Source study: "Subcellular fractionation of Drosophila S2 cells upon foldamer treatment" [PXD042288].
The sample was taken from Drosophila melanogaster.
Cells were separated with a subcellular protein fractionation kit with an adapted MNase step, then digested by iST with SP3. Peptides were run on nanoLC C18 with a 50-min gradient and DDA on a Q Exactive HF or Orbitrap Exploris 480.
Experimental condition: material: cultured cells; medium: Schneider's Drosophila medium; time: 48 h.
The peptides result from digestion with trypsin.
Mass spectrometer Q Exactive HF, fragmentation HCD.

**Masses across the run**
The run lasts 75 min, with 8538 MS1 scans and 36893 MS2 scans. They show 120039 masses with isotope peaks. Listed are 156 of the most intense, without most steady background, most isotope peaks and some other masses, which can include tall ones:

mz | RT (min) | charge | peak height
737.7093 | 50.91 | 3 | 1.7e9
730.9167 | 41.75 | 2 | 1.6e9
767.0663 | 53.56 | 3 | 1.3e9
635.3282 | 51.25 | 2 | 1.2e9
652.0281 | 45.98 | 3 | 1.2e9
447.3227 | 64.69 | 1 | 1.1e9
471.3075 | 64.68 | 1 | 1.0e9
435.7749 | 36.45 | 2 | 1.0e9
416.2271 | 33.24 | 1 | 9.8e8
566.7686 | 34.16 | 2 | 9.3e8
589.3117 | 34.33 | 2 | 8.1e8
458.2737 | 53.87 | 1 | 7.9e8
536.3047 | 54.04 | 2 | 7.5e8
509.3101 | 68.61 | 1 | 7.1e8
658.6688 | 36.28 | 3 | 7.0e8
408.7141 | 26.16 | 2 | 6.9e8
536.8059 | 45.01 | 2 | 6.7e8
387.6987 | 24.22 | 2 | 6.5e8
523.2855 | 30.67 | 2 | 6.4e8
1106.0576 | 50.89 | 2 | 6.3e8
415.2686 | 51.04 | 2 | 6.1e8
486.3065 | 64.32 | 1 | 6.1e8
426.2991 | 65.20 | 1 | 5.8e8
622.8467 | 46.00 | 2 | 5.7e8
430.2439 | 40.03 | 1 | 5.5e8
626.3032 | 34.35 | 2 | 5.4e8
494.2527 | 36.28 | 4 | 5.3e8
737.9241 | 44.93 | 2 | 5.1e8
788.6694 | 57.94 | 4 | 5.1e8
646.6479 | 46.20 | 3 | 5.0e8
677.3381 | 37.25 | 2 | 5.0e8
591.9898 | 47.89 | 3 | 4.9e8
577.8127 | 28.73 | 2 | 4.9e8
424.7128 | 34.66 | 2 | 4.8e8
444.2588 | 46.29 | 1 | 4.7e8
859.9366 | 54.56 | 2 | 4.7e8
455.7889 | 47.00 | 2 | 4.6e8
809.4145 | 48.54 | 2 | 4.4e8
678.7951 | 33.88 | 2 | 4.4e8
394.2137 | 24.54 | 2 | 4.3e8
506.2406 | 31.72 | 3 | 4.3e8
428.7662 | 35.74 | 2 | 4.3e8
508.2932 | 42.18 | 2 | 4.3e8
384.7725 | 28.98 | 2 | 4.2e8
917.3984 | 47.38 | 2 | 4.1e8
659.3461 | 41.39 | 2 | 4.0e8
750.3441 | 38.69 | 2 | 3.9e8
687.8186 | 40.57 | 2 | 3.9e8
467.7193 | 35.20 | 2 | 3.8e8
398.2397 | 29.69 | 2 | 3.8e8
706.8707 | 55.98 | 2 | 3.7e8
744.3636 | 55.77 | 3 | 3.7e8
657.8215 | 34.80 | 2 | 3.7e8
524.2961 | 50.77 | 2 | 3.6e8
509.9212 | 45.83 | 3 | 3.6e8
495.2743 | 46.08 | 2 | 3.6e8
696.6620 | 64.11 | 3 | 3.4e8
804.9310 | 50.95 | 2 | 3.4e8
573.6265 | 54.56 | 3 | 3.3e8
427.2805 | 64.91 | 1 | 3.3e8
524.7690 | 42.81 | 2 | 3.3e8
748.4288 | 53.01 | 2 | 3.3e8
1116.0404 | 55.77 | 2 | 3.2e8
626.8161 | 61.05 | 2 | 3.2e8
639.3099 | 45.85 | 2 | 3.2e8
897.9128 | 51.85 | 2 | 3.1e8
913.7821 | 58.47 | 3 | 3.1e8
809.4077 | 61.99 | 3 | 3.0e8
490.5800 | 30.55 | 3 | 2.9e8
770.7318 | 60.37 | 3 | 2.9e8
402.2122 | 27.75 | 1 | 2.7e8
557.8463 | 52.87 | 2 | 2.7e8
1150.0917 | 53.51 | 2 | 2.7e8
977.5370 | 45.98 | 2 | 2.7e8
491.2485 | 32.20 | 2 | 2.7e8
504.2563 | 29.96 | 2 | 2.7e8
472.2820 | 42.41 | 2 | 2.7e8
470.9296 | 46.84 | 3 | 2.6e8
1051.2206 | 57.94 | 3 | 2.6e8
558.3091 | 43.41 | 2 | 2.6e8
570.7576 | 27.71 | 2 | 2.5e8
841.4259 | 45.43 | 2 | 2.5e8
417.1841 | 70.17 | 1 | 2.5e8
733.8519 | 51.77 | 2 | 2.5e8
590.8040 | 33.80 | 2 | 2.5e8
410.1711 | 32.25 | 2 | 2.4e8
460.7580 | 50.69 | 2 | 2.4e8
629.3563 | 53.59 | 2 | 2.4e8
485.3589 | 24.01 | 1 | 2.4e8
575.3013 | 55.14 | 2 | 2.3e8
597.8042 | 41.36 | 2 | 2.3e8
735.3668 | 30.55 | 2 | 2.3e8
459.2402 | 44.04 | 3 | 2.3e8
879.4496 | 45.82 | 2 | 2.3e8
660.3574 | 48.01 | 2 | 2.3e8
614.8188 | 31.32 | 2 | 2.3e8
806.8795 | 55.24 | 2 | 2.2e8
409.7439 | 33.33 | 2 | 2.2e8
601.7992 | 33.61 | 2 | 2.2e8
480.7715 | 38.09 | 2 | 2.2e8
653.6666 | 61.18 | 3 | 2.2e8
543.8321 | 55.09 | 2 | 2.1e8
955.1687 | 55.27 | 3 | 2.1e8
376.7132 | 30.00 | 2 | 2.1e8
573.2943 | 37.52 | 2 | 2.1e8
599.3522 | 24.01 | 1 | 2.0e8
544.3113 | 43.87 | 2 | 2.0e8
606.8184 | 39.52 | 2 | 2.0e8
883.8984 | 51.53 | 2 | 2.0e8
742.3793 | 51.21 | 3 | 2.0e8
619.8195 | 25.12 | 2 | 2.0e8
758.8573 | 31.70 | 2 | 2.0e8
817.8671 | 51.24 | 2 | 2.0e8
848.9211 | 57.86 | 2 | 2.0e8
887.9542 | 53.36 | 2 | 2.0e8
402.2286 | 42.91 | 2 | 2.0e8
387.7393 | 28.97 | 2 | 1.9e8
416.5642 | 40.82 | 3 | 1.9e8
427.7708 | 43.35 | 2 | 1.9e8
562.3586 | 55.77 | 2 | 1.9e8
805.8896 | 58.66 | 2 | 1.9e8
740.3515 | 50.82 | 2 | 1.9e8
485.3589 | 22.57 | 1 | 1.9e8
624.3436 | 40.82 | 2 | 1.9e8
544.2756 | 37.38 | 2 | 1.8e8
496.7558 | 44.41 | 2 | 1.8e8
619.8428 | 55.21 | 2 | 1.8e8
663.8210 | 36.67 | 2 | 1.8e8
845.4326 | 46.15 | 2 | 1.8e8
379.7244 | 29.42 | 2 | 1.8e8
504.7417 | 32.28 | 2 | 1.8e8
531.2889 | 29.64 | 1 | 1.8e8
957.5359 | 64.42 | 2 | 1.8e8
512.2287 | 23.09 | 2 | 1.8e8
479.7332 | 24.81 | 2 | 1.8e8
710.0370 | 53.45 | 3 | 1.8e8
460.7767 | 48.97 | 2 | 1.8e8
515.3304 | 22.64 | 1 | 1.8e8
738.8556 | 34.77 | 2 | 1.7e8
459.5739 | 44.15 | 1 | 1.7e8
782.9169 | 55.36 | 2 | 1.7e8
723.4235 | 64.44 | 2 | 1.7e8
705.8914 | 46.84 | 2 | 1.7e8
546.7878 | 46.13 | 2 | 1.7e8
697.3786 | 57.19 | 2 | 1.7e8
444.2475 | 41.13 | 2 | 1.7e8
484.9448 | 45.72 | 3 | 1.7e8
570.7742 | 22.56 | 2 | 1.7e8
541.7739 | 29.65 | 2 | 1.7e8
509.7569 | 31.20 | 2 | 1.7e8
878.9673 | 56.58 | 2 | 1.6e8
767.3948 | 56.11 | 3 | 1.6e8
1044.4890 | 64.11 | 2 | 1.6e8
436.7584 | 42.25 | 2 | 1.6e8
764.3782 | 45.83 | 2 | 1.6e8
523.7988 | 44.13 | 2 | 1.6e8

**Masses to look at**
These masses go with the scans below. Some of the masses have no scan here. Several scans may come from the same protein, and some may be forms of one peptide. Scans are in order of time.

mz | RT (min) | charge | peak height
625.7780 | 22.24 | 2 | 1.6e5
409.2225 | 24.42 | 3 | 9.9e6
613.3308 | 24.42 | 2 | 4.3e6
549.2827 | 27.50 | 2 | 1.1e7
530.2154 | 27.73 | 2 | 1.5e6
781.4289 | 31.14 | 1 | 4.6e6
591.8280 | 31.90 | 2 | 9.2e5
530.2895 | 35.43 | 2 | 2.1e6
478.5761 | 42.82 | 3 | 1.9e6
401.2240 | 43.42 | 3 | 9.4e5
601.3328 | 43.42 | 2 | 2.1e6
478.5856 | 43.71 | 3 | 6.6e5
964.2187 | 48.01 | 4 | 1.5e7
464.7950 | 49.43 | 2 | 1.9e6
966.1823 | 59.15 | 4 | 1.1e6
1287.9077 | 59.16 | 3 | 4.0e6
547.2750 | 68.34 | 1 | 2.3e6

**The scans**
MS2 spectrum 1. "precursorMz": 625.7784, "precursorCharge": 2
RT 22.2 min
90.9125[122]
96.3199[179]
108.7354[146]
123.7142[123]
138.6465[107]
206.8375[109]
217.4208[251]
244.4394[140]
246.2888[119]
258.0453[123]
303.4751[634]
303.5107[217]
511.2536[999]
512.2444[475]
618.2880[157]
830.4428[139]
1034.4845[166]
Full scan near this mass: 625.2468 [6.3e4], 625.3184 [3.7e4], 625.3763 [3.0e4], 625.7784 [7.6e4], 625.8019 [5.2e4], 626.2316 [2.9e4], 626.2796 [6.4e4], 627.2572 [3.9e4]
Candidates, best first:
  SETSEVANGNDK 60%
Protein: THUMP domain-containing protein 1 homolog (CG15014, Q9VZD8), if the peptide is right
Identified fragments: {"y10+": 1034.4845, "y6+": 618.2880}

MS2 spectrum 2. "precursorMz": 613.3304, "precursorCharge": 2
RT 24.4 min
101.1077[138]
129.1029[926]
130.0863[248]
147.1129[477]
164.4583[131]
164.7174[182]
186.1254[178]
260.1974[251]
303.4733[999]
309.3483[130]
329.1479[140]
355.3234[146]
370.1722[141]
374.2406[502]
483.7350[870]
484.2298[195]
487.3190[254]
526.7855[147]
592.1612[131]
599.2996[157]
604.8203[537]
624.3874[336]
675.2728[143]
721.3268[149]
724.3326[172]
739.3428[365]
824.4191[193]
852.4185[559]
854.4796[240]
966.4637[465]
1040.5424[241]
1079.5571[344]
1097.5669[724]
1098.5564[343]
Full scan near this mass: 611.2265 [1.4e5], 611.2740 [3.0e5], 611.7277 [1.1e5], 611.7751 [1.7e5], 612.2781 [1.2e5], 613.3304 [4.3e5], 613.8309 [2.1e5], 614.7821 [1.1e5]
Candidates, best first:
  KGGETEHINLK 99%
Protein: Small ubiquitin-related modifier (Sumo, O97102)
Identified fragments: {"y1-H2O+": 129.1029, "b9++": 483.7350, "y10+": 1097.5669, "b8+": 852.4185, "p-NH3++": 604.8203, "y3+": 374.2406, "y1+": 147.1129, "b9+": 966.4637, "b7+": 739.3428, "b10+": 1079.5571, "y5+": 624.3874, "y4+": 487.3190, "y2+": 260.1974, "y1-NH3+": 130.0863, "y9+": 1040.5424, "y7+": 854.4796, "b2+": 186.1254, "b7-H2O+": 721.3268, "b7++": 370.1722, "a1+": 101.1077}

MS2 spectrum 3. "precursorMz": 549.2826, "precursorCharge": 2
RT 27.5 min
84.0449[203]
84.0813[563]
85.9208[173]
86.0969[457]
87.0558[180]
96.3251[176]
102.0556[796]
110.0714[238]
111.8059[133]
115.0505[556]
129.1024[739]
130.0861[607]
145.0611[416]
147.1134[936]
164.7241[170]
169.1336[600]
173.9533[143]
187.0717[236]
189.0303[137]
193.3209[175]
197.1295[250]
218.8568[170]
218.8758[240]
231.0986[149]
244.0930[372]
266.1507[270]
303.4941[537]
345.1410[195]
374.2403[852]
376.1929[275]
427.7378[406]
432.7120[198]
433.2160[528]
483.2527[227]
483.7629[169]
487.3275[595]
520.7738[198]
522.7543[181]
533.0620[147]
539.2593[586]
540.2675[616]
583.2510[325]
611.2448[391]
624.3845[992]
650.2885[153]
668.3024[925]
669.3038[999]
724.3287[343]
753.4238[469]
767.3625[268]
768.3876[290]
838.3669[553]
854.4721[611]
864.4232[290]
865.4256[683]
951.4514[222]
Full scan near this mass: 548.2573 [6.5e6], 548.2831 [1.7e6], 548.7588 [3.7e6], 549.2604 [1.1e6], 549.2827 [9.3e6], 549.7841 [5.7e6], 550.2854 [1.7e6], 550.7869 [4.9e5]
Compared with scan 2, this peptide measures about 128.10 Da lighter. The peaks in common include that scan's y1+, y3+, y4+, y5+ and y7+. Shifted by that mass: scan 2's b7+ to 611.2448 (b6+ here), b8+ to 724.3287 (b7+ here), b9+ to 838.3669 (b8+ here), b10+ to 951.4514 (b9+ here).
Candidates, best first:
  GGETEHINLK 99%
Protein: Small ubiquitin-related modifier (Sumo, O97102)
Identified fragments: {"y5+": 624.3845, "y1+": 147.1134, "y3+": 374.2403, "Imm-E": 102.0556, "y1-H2O+": 129.1024, "y7+": 854.4721, "y1-NH3+": 130.0861, "y4+": 487.3275, "Imm-K-NH3": 84.0813, "b2+": 115.0505, "b8+": 838.3669, "y6+": 753.4238, "Imm-L/I": 86.0969, "y7++": 427.7378, "b6+": 611.2448, "b3+": 244.0930, "b7+": 724.3287, "a6+": 583.2510, "Imm-H": 110.0714, "int(GE)": 187.0717, "y8-H2O++": 483.2527, "b9+": 951.4514, "Imm-E-H2O": 84.0449, "y9++": 520.7738, "b4+": 345.1410, "a2+": 87.0558, "int(ET)": 231.0986}
Likely also present: SGSPVEYSGGR [z=2] - b2+ 145.0611, y4+ 376.1929, y5+ 539.2593, y6+ 668.3024, y8+ 864.4232

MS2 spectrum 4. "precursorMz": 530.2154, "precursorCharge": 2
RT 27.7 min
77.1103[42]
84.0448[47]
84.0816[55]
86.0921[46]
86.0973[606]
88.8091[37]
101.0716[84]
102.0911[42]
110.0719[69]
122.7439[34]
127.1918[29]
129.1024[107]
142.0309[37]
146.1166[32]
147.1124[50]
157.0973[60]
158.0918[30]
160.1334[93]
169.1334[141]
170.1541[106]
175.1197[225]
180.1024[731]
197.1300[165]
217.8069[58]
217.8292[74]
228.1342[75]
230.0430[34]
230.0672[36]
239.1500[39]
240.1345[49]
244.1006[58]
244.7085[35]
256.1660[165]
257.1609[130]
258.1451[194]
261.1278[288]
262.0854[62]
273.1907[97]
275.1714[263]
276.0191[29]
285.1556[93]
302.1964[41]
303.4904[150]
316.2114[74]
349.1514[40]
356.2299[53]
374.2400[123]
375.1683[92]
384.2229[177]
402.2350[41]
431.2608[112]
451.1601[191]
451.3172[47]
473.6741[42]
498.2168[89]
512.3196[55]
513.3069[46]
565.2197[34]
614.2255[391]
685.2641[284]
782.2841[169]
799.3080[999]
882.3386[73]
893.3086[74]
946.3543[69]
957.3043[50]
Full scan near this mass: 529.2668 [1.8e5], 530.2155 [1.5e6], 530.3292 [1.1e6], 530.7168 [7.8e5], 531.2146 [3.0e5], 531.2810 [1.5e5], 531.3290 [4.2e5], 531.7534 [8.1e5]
Candidates, best first:
  LM[+15.9949]NAYC[+58.0055]DR 90%
Protein: Small ubiquitin-related modifier (Sumo, O97102)
Identified fragments: {"y6+": 799.3080, "Imm-L/I": 86.0973, "y4+": 614.2255, "b2+": 261.1278, "y5+": 685.2641, "y1+": 175.1197, "y3+": 451.1601, "y6-NH3+": 782.2841, "b2-CH4SO+": 197.1300, "b3+": 375.1683, "p-CH4SO++": 498.2168, "y7-CH4SO+": 882.3386, "int(M[+15.9949]N)": 262.0854, "y7++": 473.6741, "int(NAY)": 349.1514, "y1-NH3+": 158.0918}

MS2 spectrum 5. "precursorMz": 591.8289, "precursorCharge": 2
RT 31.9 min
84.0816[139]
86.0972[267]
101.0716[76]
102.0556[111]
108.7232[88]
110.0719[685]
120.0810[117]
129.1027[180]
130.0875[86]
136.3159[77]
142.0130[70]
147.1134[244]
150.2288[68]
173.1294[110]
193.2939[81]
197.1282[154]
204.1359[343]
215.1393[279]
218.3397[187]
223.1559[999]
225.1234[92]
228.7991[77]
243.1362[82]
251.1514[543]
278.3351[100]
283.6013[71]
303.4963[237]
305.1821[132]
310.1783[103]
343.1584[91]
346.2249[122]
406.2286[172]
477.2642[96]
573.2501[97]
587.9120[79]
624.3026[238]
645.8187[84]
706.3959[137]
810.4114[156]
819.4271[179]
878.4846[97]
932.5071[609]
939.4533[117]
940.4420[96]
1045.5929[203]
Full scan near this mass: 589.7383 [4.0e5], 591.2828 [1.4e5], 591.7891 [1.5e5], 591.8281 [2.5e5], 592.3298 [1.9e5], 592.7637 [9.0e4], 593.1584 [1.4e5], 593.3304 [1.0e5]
Candidates, best first:
  HIINDIATTGK 99%
Protein: THUMP domain-containing protein 1 homolog (CG15014, Q9VZD8)
Identified fragments: {"a2+": 223.1559, "Imm-H": 110.0719, "y9+": 932.5071, "b2+": 251.1514, "y2+": 204.1359, "Imm-L/I": 86.0972, "y1+": 147.1134, "y10+": 1045.5929, "y1-H2O+": 129.1027, "y8+": 819.4271, "y4+": 406.2286, "Imm-K-NH3": 84.0816, "b6+": 706.3959, "y3+": 305.1821, "b3-H2O+": 346.2249, "b8+": 878.4846, "y5+": 477.2642, "y1-NH3+": 130.0875}

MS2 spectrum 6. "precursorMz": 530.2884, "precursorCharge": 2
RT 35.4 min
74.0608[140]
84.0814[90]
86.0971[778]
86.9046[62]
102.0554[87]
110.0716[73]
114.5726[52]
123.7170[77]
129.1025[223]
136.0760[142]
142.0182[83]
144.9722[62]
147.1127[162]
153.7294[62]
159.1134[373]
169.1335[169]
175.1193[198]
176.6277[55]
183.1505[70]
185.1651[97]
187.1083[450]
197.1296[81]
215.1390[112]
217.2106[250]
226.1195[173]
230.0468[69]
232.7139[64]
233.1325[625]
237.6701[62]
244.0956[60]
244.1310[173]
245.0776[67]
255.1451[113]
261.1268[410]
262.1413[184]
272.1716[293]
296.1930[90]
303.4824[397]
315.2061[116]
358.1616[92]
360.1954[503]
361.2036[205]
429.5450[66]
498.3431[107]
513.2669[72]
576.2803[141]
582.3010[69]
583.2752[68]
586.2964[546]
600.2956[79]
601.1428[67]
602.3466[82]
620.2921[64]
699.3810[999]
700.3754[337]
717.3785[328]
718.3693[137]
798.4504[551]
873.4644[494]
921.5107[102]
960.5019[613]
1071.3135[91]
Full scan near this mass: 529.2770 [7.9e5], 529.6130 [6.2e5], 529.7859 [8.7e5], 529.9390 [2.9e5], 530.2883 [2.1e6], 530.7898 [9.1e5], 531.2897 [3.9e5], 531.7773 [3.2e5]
Candidates, best first:
  VSGVDQIVDK 99%
Protein: acetyl-CoA C-acyltransferase (Mtpbeta, O77466)
Identified fragments: {"b7+": 699.3810, "Imm-L/I": 86.0971, "y9+": 960.5019, "b8+": 798.4504, "y8+": 873.4644, "b2+": 187.1083, "a2+": 159.1134, "y6+": 717.3785, "y1-H2O+": 129.1025, "y3+": 361.2036, "y2+": 262.1413, "b3-H2O+": 226.1195, "b3+": 244.1310, "y1+": 147.1127, "Imm-K-NH3": 84.0814, "y5+": 602.3466, "int(DQ)": 244.0956}

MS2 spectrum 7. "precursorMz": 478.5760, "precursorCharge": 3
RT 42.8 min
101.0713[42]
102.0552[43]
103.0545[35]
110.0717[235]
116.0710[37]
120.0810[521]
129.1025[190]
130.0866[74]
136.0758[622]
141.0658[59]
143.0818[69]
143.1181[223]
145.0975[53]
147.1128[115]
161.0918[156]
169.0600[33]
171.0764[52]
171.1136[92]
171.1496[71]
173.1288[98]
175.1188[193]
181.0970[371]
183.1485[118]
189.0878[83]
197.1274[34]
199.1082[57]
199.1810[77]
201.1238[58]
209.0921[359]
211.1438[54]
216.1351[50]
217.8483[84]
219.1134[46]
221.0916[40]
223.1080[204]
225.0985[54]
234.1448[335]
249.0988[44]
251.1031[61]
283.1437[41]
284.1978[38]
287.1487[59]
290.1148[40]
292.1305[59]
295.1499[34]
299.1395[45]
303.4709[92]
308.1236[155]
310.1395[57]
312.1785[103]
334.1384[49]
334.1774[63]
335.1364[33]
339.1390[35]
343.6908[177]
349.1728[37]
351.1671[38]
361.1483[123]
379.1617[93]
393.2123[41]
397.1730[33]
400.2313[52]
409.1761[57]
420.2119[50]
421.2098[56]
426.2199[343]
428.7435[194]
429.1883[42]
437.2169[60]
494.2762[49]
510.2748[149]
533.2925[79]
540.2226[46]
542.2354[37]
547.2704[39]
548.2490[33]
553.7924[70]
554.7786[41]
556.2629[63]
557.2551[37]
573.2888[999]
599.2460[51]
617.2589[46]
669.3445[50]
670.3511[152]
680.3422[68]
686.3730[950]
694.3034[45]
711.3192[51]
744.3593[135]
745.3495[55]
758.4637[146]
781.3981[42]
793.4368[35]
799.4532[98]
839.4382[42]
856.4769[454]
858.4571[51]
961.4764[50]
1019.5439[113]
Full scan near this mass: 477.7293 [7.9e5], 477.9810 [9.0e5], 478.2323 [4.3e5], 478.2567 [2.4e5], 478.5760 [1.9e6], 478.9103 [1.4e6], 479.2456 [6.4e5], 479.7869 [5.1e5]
Candidates, best first:
  EPTSYGIIFNHR 99%
Protein: THUMP domain-containing protein 1 homolog (CG15014, Q9VZD8)
Identified fragments: {"y4+": 573.2888, "y5+": 686.3730, "Imm-Y": 136.0758, "Imm-F": 120.0810, "y7+": 856.4769, "b2-H2O+": 209.0921, "y3+": 426.2199, "Imm-H": 110.0717, "int(GI-CO)": 143.1181, "int(SY-CO)": 223.1080, "y7++": 428.7435, "y1+": 175.1188, "y5++": 343.6908, "int(TS-CO)": 161.0918, "int(SYG)": 308.1236, "y8++": 510.2748, "y8+": 1019.5439, "y2+": 312.1785, "y6+": 799.4532, "int(GI)": 171.1136, "int(TS)": 189.0878, "y9++": 553.7924, "int(YGI)": 334.1774, "y4-NH3+": 556.2629, "int(SY)": 251.1031, "y4++": 287.1487, "b3-H2O+": 310.1395, "a2+": 199.1082, "int(SYGI)": 421.2098, "int(TS-H2O)": 171.0764, "y6++": 400.2313, "y5-NH3+": 669.3445, "b6-H2O+": 617.2589, "a1+": 102.0552, "int(YG)": 221.0916, "int(SYG-H2O)": 290.1148, "int(GII)": 284.1978, "y2-NH3+": 295.1499, "b4-H2O+": 397.1730}
Likely also present: ANSHFATAFYQHLADSK [z=4] - y1+ 147.1128, y2+ 234.1448, y3+ 349.1728, y4+ 420.2119, y5+ 533.2925, y6+ 670.3511, y8+ 961.4764

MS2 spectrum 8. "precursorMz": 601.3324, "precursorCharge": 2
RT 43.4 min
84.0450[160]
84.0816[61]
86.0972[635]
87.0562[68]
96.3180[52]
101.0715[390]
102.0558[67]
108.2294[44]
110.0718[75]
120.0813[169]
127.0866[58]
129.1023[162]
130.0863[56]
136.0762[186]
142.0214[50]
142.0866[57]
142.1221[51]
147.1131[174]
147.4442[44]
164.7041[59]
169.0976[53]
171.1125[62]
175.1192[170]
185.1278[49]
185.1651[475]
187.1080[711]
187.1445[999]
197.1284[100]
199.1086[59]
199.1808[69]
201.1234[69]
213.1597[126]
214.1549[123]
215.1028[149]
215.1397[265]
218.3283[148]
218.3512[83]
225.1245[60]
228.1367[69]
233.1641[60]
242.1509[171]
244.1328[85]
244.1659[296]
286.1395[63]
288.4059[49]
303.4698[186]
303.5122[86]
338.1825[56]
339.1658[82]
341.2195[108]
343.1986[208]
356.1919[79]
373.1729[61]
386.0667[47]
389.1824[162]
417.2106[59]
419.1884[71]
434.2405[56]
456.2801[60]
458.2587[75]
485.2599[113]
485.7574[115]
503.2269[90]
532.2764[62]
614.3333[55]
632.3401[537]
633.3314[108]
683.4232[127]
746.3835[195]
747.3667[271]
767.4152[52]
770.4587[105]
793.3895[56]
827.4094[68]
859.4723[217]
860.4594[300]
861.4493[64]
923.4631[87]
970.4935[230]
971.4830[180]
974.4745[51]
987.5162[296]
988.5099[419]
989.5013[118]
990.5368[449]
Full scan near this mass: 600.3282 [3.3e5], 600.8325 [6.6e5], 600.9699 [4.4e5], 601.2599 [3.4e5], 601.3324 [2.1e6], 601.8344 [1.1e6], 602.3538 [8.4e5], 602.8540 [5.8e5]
Candidates, best first:
  VIQLNTLEDR at M+1 90%
Identified fragments: {"Imm-L/I": 86.0972, "a2+": 185.1651, "y8+": 988.5099, "Imm-Q": 101.0715, "y7+": 860.4594, "y6+": 747.3667, "y8-H2O+": 970.4935, "y8-NH3+": 971.4830, "y1+": 175.1192, "Imm-E-H2O": 84.0450, "b2+": 213.1597, "y8-H2O++": 485.7574, "y5+": 633.3314, "b3+": 341.2195, "int(QLN)": 356.1919, "y3+": 419.1884, "Imm-N": 87.0562, "Imm-E": 102.0558, "y4+": 532.2764}

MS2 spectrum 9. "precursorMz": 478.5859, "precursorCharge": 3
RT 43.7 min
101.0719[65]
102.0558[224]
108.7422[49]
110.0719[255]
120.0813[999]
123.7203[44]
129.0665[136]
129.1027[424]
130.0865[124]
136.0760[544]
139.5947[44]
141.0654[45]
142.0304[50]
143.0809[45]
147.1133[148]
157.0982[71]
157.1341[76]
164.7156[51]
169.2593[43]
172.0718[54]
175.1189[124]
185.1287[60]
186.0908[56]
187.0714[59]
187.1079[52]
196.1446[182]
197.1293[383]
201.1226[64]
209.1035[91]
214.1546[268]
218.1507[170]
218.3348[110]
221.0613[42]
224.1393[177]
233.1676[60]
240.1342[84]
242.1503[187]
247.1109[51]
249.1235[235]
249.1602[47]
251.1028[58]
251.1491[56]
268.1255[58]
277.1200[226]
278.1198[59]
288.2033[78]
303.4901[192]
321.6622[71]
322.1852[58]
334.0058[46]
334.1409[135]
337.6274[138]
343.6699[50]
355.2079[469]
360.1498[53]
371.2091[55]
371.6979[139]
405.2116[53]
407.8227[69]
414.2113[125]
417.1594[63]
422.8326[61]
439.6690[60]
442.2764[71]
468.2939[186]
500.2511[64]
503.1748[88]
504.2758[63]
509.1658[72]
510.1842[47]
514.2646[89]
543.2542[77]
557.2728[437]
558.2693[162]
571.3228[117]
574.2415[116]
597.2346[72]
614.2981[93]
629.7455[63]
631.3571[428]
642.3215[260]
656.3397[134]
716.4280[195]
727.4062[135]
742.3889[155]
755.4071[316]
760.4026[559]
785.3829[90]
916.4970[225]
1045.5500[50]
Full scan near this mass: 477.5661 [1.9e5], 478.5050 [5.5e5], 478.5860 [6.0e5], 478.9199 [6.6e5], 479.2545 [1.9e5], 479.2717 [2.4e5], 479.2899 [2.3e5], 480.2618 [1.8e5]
Candidates, best first:
  QIFEGVEYIHAK 99%
Protein: phosphorylase kinase (PhKgamma, Q9VYV7)
Identified fragments: {"Imm-F": 120.0813, "y6+": 760.4026, "Imm-Y": 136.0760, "y3+": 355.2079, "b5-H2O+": 557.2728, "y5+": 631.3571, "y1-H2O+": 129.1027, "a2+": 214.1546, "Imm-H": 110.0719, "int(FE-CO)": 249.1235, "int(FE)": 277.1200, "y8+": 916.4970, "Imm-E": 102.0558, "b2+": 242.1503, "y4+": 468.2939, "b2-H2O+": 224.1393, "y2+": 218.1507, "y6-H2O+": 742.3889, "y1+": 147.1133, "y6-H2O++": 371.6979, "int(FEG)": 334.1409, "b6-H2O+": 656.3397, "y1-NH3+": 130.0865, "int(HA)": 209.1035, "b7-H2O+": 785.3829, "y9-H2O++": 514.2646, "int(EYIH)": 543.2542, "int(GV)": 157.0982, "a1+": 101.0719, "b4-H2O+": 500.2511, "y2-NH3+": 201.1226, "int(EG)": 187.0714, "int(IH)": 251.1491, "b3-H2O+": 371.2091}

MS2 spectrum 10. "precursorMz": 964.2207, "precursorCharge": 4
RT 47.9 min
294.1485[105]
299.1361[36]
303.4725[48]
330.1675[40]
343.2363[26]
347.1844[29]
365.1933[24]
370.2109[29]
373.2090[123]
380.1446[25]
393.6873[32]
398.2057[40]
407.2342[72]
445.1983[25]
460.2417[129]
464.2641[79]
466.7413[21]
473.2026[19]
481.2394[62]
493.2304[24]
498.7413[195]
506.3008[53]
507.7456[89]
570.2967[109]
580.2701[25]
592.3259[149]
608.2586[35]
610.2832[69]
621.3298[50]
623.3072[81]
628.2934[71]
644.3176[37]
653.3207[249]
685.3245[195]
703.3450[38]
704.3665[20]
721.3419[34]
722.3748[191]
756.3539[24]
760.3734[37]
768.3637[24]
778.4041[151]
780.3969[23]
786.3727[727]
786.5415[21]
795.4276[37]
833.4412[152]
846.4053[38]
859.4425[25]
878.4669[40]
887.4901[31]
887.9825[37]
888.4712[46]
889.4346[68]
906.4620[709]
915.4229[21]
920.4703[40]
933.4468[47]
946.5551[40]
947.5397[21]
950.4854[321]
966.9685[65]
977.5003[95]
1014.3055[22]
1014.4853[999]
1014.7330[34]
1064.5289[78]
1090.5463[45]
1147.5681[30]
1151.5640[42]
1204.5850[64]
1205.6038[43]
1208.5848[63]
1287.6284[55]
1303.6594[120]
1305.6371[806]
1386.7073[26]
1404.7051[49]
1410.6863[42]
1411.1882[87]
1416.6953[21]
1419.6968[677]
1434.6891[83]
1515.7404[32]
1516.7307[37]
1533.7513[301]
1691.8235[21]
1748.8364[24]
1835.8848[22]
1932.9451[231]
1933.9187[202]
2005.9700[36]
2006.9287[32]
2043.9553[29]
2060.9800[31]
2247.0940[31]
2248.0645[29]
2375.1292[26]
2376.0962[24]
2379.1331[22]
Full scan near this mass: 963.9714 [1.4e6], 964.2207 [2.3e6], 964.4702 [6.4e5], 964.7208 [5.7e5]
Candidates, best first: unidentified

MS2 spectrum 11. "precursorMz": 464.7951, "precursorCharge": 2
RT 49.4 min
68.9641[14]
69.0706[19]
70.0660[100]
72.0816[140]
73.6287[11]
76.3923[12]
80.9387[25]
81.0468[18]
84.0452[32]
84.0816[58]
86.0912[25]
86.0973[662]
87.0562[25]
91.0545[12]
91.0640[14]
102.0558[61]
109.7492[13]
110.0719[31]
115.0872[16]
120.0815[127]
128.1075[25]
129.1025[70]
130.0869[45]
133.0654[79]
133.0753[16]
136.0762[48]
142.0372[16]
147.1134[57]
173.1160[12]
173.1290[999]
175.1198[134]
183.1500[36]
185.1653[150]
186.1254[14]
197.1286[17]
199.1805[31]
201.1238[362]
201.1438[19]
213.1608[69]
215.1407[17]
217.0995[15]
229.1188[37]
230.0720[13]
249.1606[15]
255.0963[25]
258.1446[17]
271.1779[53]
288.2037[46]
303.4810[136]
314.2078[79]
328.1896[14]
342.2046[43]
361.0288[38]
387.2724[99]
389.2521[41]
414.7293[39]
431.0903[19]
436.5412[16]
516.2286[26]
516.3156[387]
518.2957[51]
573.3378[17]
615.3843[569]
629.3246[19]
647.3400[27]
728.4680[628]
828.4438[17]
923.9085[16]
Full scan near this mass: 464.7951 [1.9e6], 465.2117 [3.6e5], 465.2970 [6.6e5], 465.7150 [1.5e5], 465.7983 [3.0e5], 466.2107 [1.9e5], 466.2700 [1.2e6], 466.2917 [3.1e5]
Candidates, best first:
  SIIVEVLR 99%
Protein: THUMP domain-containing protein 1 homolog (CG15014, Q9VZD8)
Identified fragments: {"a2+": 173.1290, "Imm-L/I": 86.0973, "y6+": 728.4680, "y5+": 615.3843, "y4+": 516.3156, "b2+": 201.1238, "int(IV-CO)": 185.1653, "Imm-V": 72.0816, "y1+": 175.1198, "y3+": 387.2724, "b3+": 314.2078, "int(IV)": 213.1608, "Imm-E": 102.0558, "y2-NH3+": 271.1779, "y2+": 288.2037, "int(IVE)": 342.2046, "int(VE)": 229.1188, "Imm-E-H2O": 84.0452, "int(VEV)": 328.1896}

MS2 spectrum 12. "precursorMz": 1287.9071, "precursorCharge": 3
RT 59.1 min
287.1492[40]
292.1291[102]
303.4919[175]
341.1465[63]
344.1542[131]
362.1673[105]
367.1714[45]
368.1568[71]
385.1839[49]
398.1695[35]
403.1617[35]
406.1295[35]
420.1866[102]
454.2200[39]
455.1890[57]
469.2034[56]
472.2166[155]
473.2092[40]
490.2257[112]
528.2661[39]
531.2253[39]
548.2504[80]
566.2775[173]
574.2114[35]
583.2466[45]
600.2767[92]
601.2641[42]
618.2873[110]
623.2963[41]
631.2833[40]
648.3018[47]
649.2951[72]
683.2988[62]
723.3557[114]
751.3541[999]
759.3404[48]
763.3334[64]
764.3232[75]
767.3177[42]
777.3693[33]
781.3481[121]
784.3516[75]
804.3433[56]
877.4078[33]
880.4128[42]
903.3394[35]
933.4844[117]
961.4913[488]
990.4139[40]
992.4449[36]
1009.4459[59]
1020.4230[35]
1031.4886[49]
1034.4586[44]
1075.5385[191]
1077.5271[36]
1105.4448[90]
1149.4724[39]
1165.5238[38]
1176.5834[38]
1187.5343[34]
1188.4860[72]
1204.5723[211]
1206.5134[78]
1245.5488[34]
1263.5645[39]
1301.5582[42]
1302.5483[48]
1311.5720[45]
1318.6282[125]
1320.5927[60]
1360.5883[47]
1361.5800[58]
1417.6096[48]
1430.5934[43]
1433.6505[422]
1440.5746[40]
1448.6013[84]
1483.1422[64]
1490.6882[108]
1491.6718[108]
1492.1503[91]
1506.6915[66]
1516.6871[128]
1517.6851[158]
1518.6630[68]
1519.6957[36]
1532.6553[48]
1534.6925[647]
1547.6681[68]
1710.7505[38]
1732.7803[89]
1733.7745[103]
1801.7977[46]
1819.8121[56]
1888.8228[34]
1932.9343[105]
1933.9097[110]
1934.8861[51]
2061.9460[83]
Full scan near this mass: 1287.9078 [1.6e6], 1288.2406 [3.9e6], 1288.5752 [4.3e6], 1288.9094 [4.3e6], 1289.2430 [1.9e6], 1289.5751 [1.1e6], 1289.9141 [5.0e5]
Candidates, best first:
  FRFDGQPINENDTPTSLEM(+15.99)EEGDTIEVYQQQTGG 99%
Protein: Small ubiquitin-related modifier (Sumo, O97102)
Identified fragments: {"b6+": 751.3541, "b13+": 1534.6925, "b8+": 961.4913, "b12+": 1433.6505, "b10+": 1204.5723, "b9+": 1075.5385, "b4+": 566.2775, "b13-NH3+": 1517.6851, "y5-H2O+": 472.2166, "y4-H2O+": 344.1542, "b13-H2O+": 1516.6871, "b11+": 1318.6282, "y7+": 781.3481, "a6+": 723.3557, "y5+": 490.2257, "y6+": 618.2873, "b26++": 1491.6718, "y4+": 362.1673, "b17+": 1932.9343, "b15+ isotope": 1733.7745, "int(YQ)": 292.1291, "int(YQQ)": 420.1866, "y6-H2O+": 600.2767, "b15+": 1732.7803, "b18+": 2061.9460, "int(YQQQ)": 548.2504, "y7-NH3+": 764.3232, "y14-H2O+": 1506.6915, "y7-H2O+": 763.3334, "b26-NH3++": 1483.1422, "int(PINEND)": 683.2988, "y12-H2O+": 1320.5927, "y9+": 1009.4459, "b24-H2O++": 1361.5800, "b16+": 1819.8121, "int(QQQ)": 385.1839, "b18++": 1031.4886, "b13-NH3++": 759.3404, "b27-NH3++": 1532.6553, "b16-H2O+": 1801.7977, "b23-NH3++": 1311.5720, "b6-H2O++": 367.1714, "y8+": 880.4128, "y6-NH3+": 601.2641, "b5+": 623.2963, "b2-NH3+": 287.1492, "int(PTSLE)": 528.2661, "a10+": 1176.5834, "y9-NH3+": 992.4449, "int(EM(+15.99)E)": 406.1295, "int(DGQP)": 398.1695, "b10-NH3+": 1187.5343}

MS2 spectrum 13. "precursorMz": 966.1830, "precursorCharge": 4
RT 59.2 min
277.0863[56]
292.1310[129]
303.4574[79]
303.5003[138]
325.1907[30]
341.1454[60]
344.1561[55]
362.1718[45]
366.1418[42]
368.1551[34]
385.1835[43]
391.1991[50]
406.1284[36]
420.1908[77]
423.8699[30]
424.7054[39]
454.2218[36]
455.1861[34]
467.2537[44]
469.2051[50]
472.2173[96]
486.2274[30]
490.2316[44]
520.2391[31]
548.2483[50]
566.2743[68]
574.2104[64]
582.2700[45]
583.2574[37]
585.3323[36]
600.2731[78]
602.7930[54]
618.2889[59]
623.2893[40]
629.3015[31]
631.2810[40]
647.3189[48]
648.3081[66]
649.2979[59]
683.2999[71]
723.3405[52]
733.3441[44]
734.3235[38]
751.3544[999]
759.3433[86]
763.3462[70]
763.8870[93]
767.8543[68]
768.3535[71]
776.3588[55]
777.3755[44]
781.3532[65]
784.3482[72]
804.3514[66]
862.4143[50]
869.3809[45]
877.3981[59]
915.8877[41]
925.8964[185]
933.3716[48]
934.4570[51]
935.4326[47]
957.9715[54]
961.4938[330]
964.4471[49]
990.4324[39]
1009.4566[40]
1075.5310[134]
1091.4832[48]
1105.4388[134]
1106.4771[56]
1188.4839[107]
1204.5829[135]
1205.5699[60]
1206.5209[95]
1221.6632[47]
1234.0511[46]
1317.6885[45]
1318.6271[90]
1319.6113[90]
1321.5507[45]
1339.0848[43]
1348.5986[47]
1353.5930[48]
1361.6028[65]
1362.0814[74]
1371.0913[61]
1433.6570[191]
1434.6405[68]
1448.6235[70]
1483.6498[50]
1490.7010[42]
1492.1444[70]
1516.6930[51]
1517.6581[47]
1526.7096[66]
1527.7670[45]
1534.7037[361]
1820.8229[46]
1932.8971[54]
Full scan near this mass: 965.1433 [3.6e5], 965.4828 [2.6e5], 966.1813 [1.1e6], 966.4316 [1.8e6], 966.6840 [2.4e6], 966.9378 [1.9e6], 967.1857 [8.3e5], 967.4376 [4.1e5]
Same neutral mass as scan 12, at another charge and at about the same time. Recurring here: that scan's b12+, b13+, b17+, y4+, y5+, y6+, y7+ and y9+.
Candidates, best first:
  FRFDGQPINENDTPTSLEM(+15.99)EEGDTIEVYQQQTGG 98%
Protein: Small ubiquitin-related modifier (Sumo, O97102)
Identified fragments: {"b6+": 751.3544, "b13+": 1534.7037, "b8+": 961.4938, "b12+": 1433.6570, "b10+": 1204.5829, "b9+": 1075.5310, "int(YQ)": 292.1310, "y5-H2O+": 472.2173, "b11+": 1318.6271, "b13-NH3++": 759.3433, "y6-H2O+": 600.2731, "int(YQQ)": 420.1908, "b24-NH3++": 1362.0814, "b13++ isotope": 768.3535, "int(PINEND)": 683.2999, "y7-H2O+": 763.3462, "b4+": 566.2743, "b13++": 767.8543, "y7+": 781.3532, "b24-H2O++": 1361.6028, "y11-H2O+": 1205.5699, "y6+": 618.2889, "int(EM(+15.99))": 277.0863, "y4-H2O+": 344.1561, "b17+": 1932.8971, "b10++": 602.7930, "b17-H2O++": 957.9715, "b13-H2O+": 1516.6930, "y8-H2O+": 862.4143, "int(VYQ)": 391.1991, "int(YQQQ)": 548.2483, "b13-NH3+": 1517.6581, "b21++": 1234.0511, "y4+": 362.1718, "b6-H2O+": 733.3441, "y5+": 490.2316, "int(QQQ)": 385.1835, "b5+": 623.2893, "y9+": 1009.4566, "b7++": 424.7054, "b6-NH3+": 734.3235, "int(EM(+15.99)E)": 406.1284, "int(PIN)": 325.1907}

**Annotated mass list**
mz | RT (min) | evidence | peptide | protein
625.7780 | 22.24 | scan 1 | SETSEVANGNDK (uncertain) | CG15014, if the peptide is right
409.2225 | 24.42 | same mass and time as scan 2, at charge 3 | KGGETEHINLK | Sumo
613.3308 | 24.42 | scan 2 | KGGETEHINLK | Sumo
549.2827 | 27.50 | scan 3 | GGETEHINLK | Sumo
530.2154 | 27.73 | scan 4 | LM[+15.9949]NAYC[+58.0055]DR | Sumo
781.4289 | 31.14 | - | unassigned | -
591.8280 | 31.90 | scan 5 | HIINDIATTGK | CG15014
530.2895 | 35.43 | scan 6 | VSGVDQIVDK | Mtpbeta
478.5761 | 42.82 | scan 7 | EPTSYGIIFNHR | CG15014
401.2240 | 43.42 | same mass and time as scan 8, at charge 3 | VIQLNTLEDR at M+1 | -
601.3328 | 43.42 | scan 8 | VIQLNTLEDR at M+1 | -
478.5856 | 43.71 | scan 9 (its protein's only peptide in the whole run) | QIFEGVEYIHAK | PhKgamma (rests on one peptide)
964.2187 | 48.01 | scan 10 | unassigned | -
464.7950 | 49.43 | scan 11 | SIIVEVLR | CG15014
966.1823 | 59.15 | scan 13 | FRFDGQPINENDTPTSLEM(+15.99)EEGDTIEVYQQQTGG | Sumo
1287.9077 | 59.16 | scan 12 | FRFDGQPINENDTPTSLEM(+15.99)EEGDTIEVYQQQTGG | Sumo
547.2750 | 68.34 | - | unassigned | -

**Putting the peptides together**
- Scans 2, 3, 4, 12 and 13: 4 peptides of Small ubiquitin-related modifier (Sumo, O97102). These scans cover residues 6-16, 38-45 and 55-88 of its 90 residues.
- Scans 5, 7 and 11: 3 peptides of THUMP domain-containing protein 1 homolog (CG15014, Q9VZD8). These scans cover residues 150-160, 198-209 and 244-251 of its 324 residues. Scan 1 may belong here too.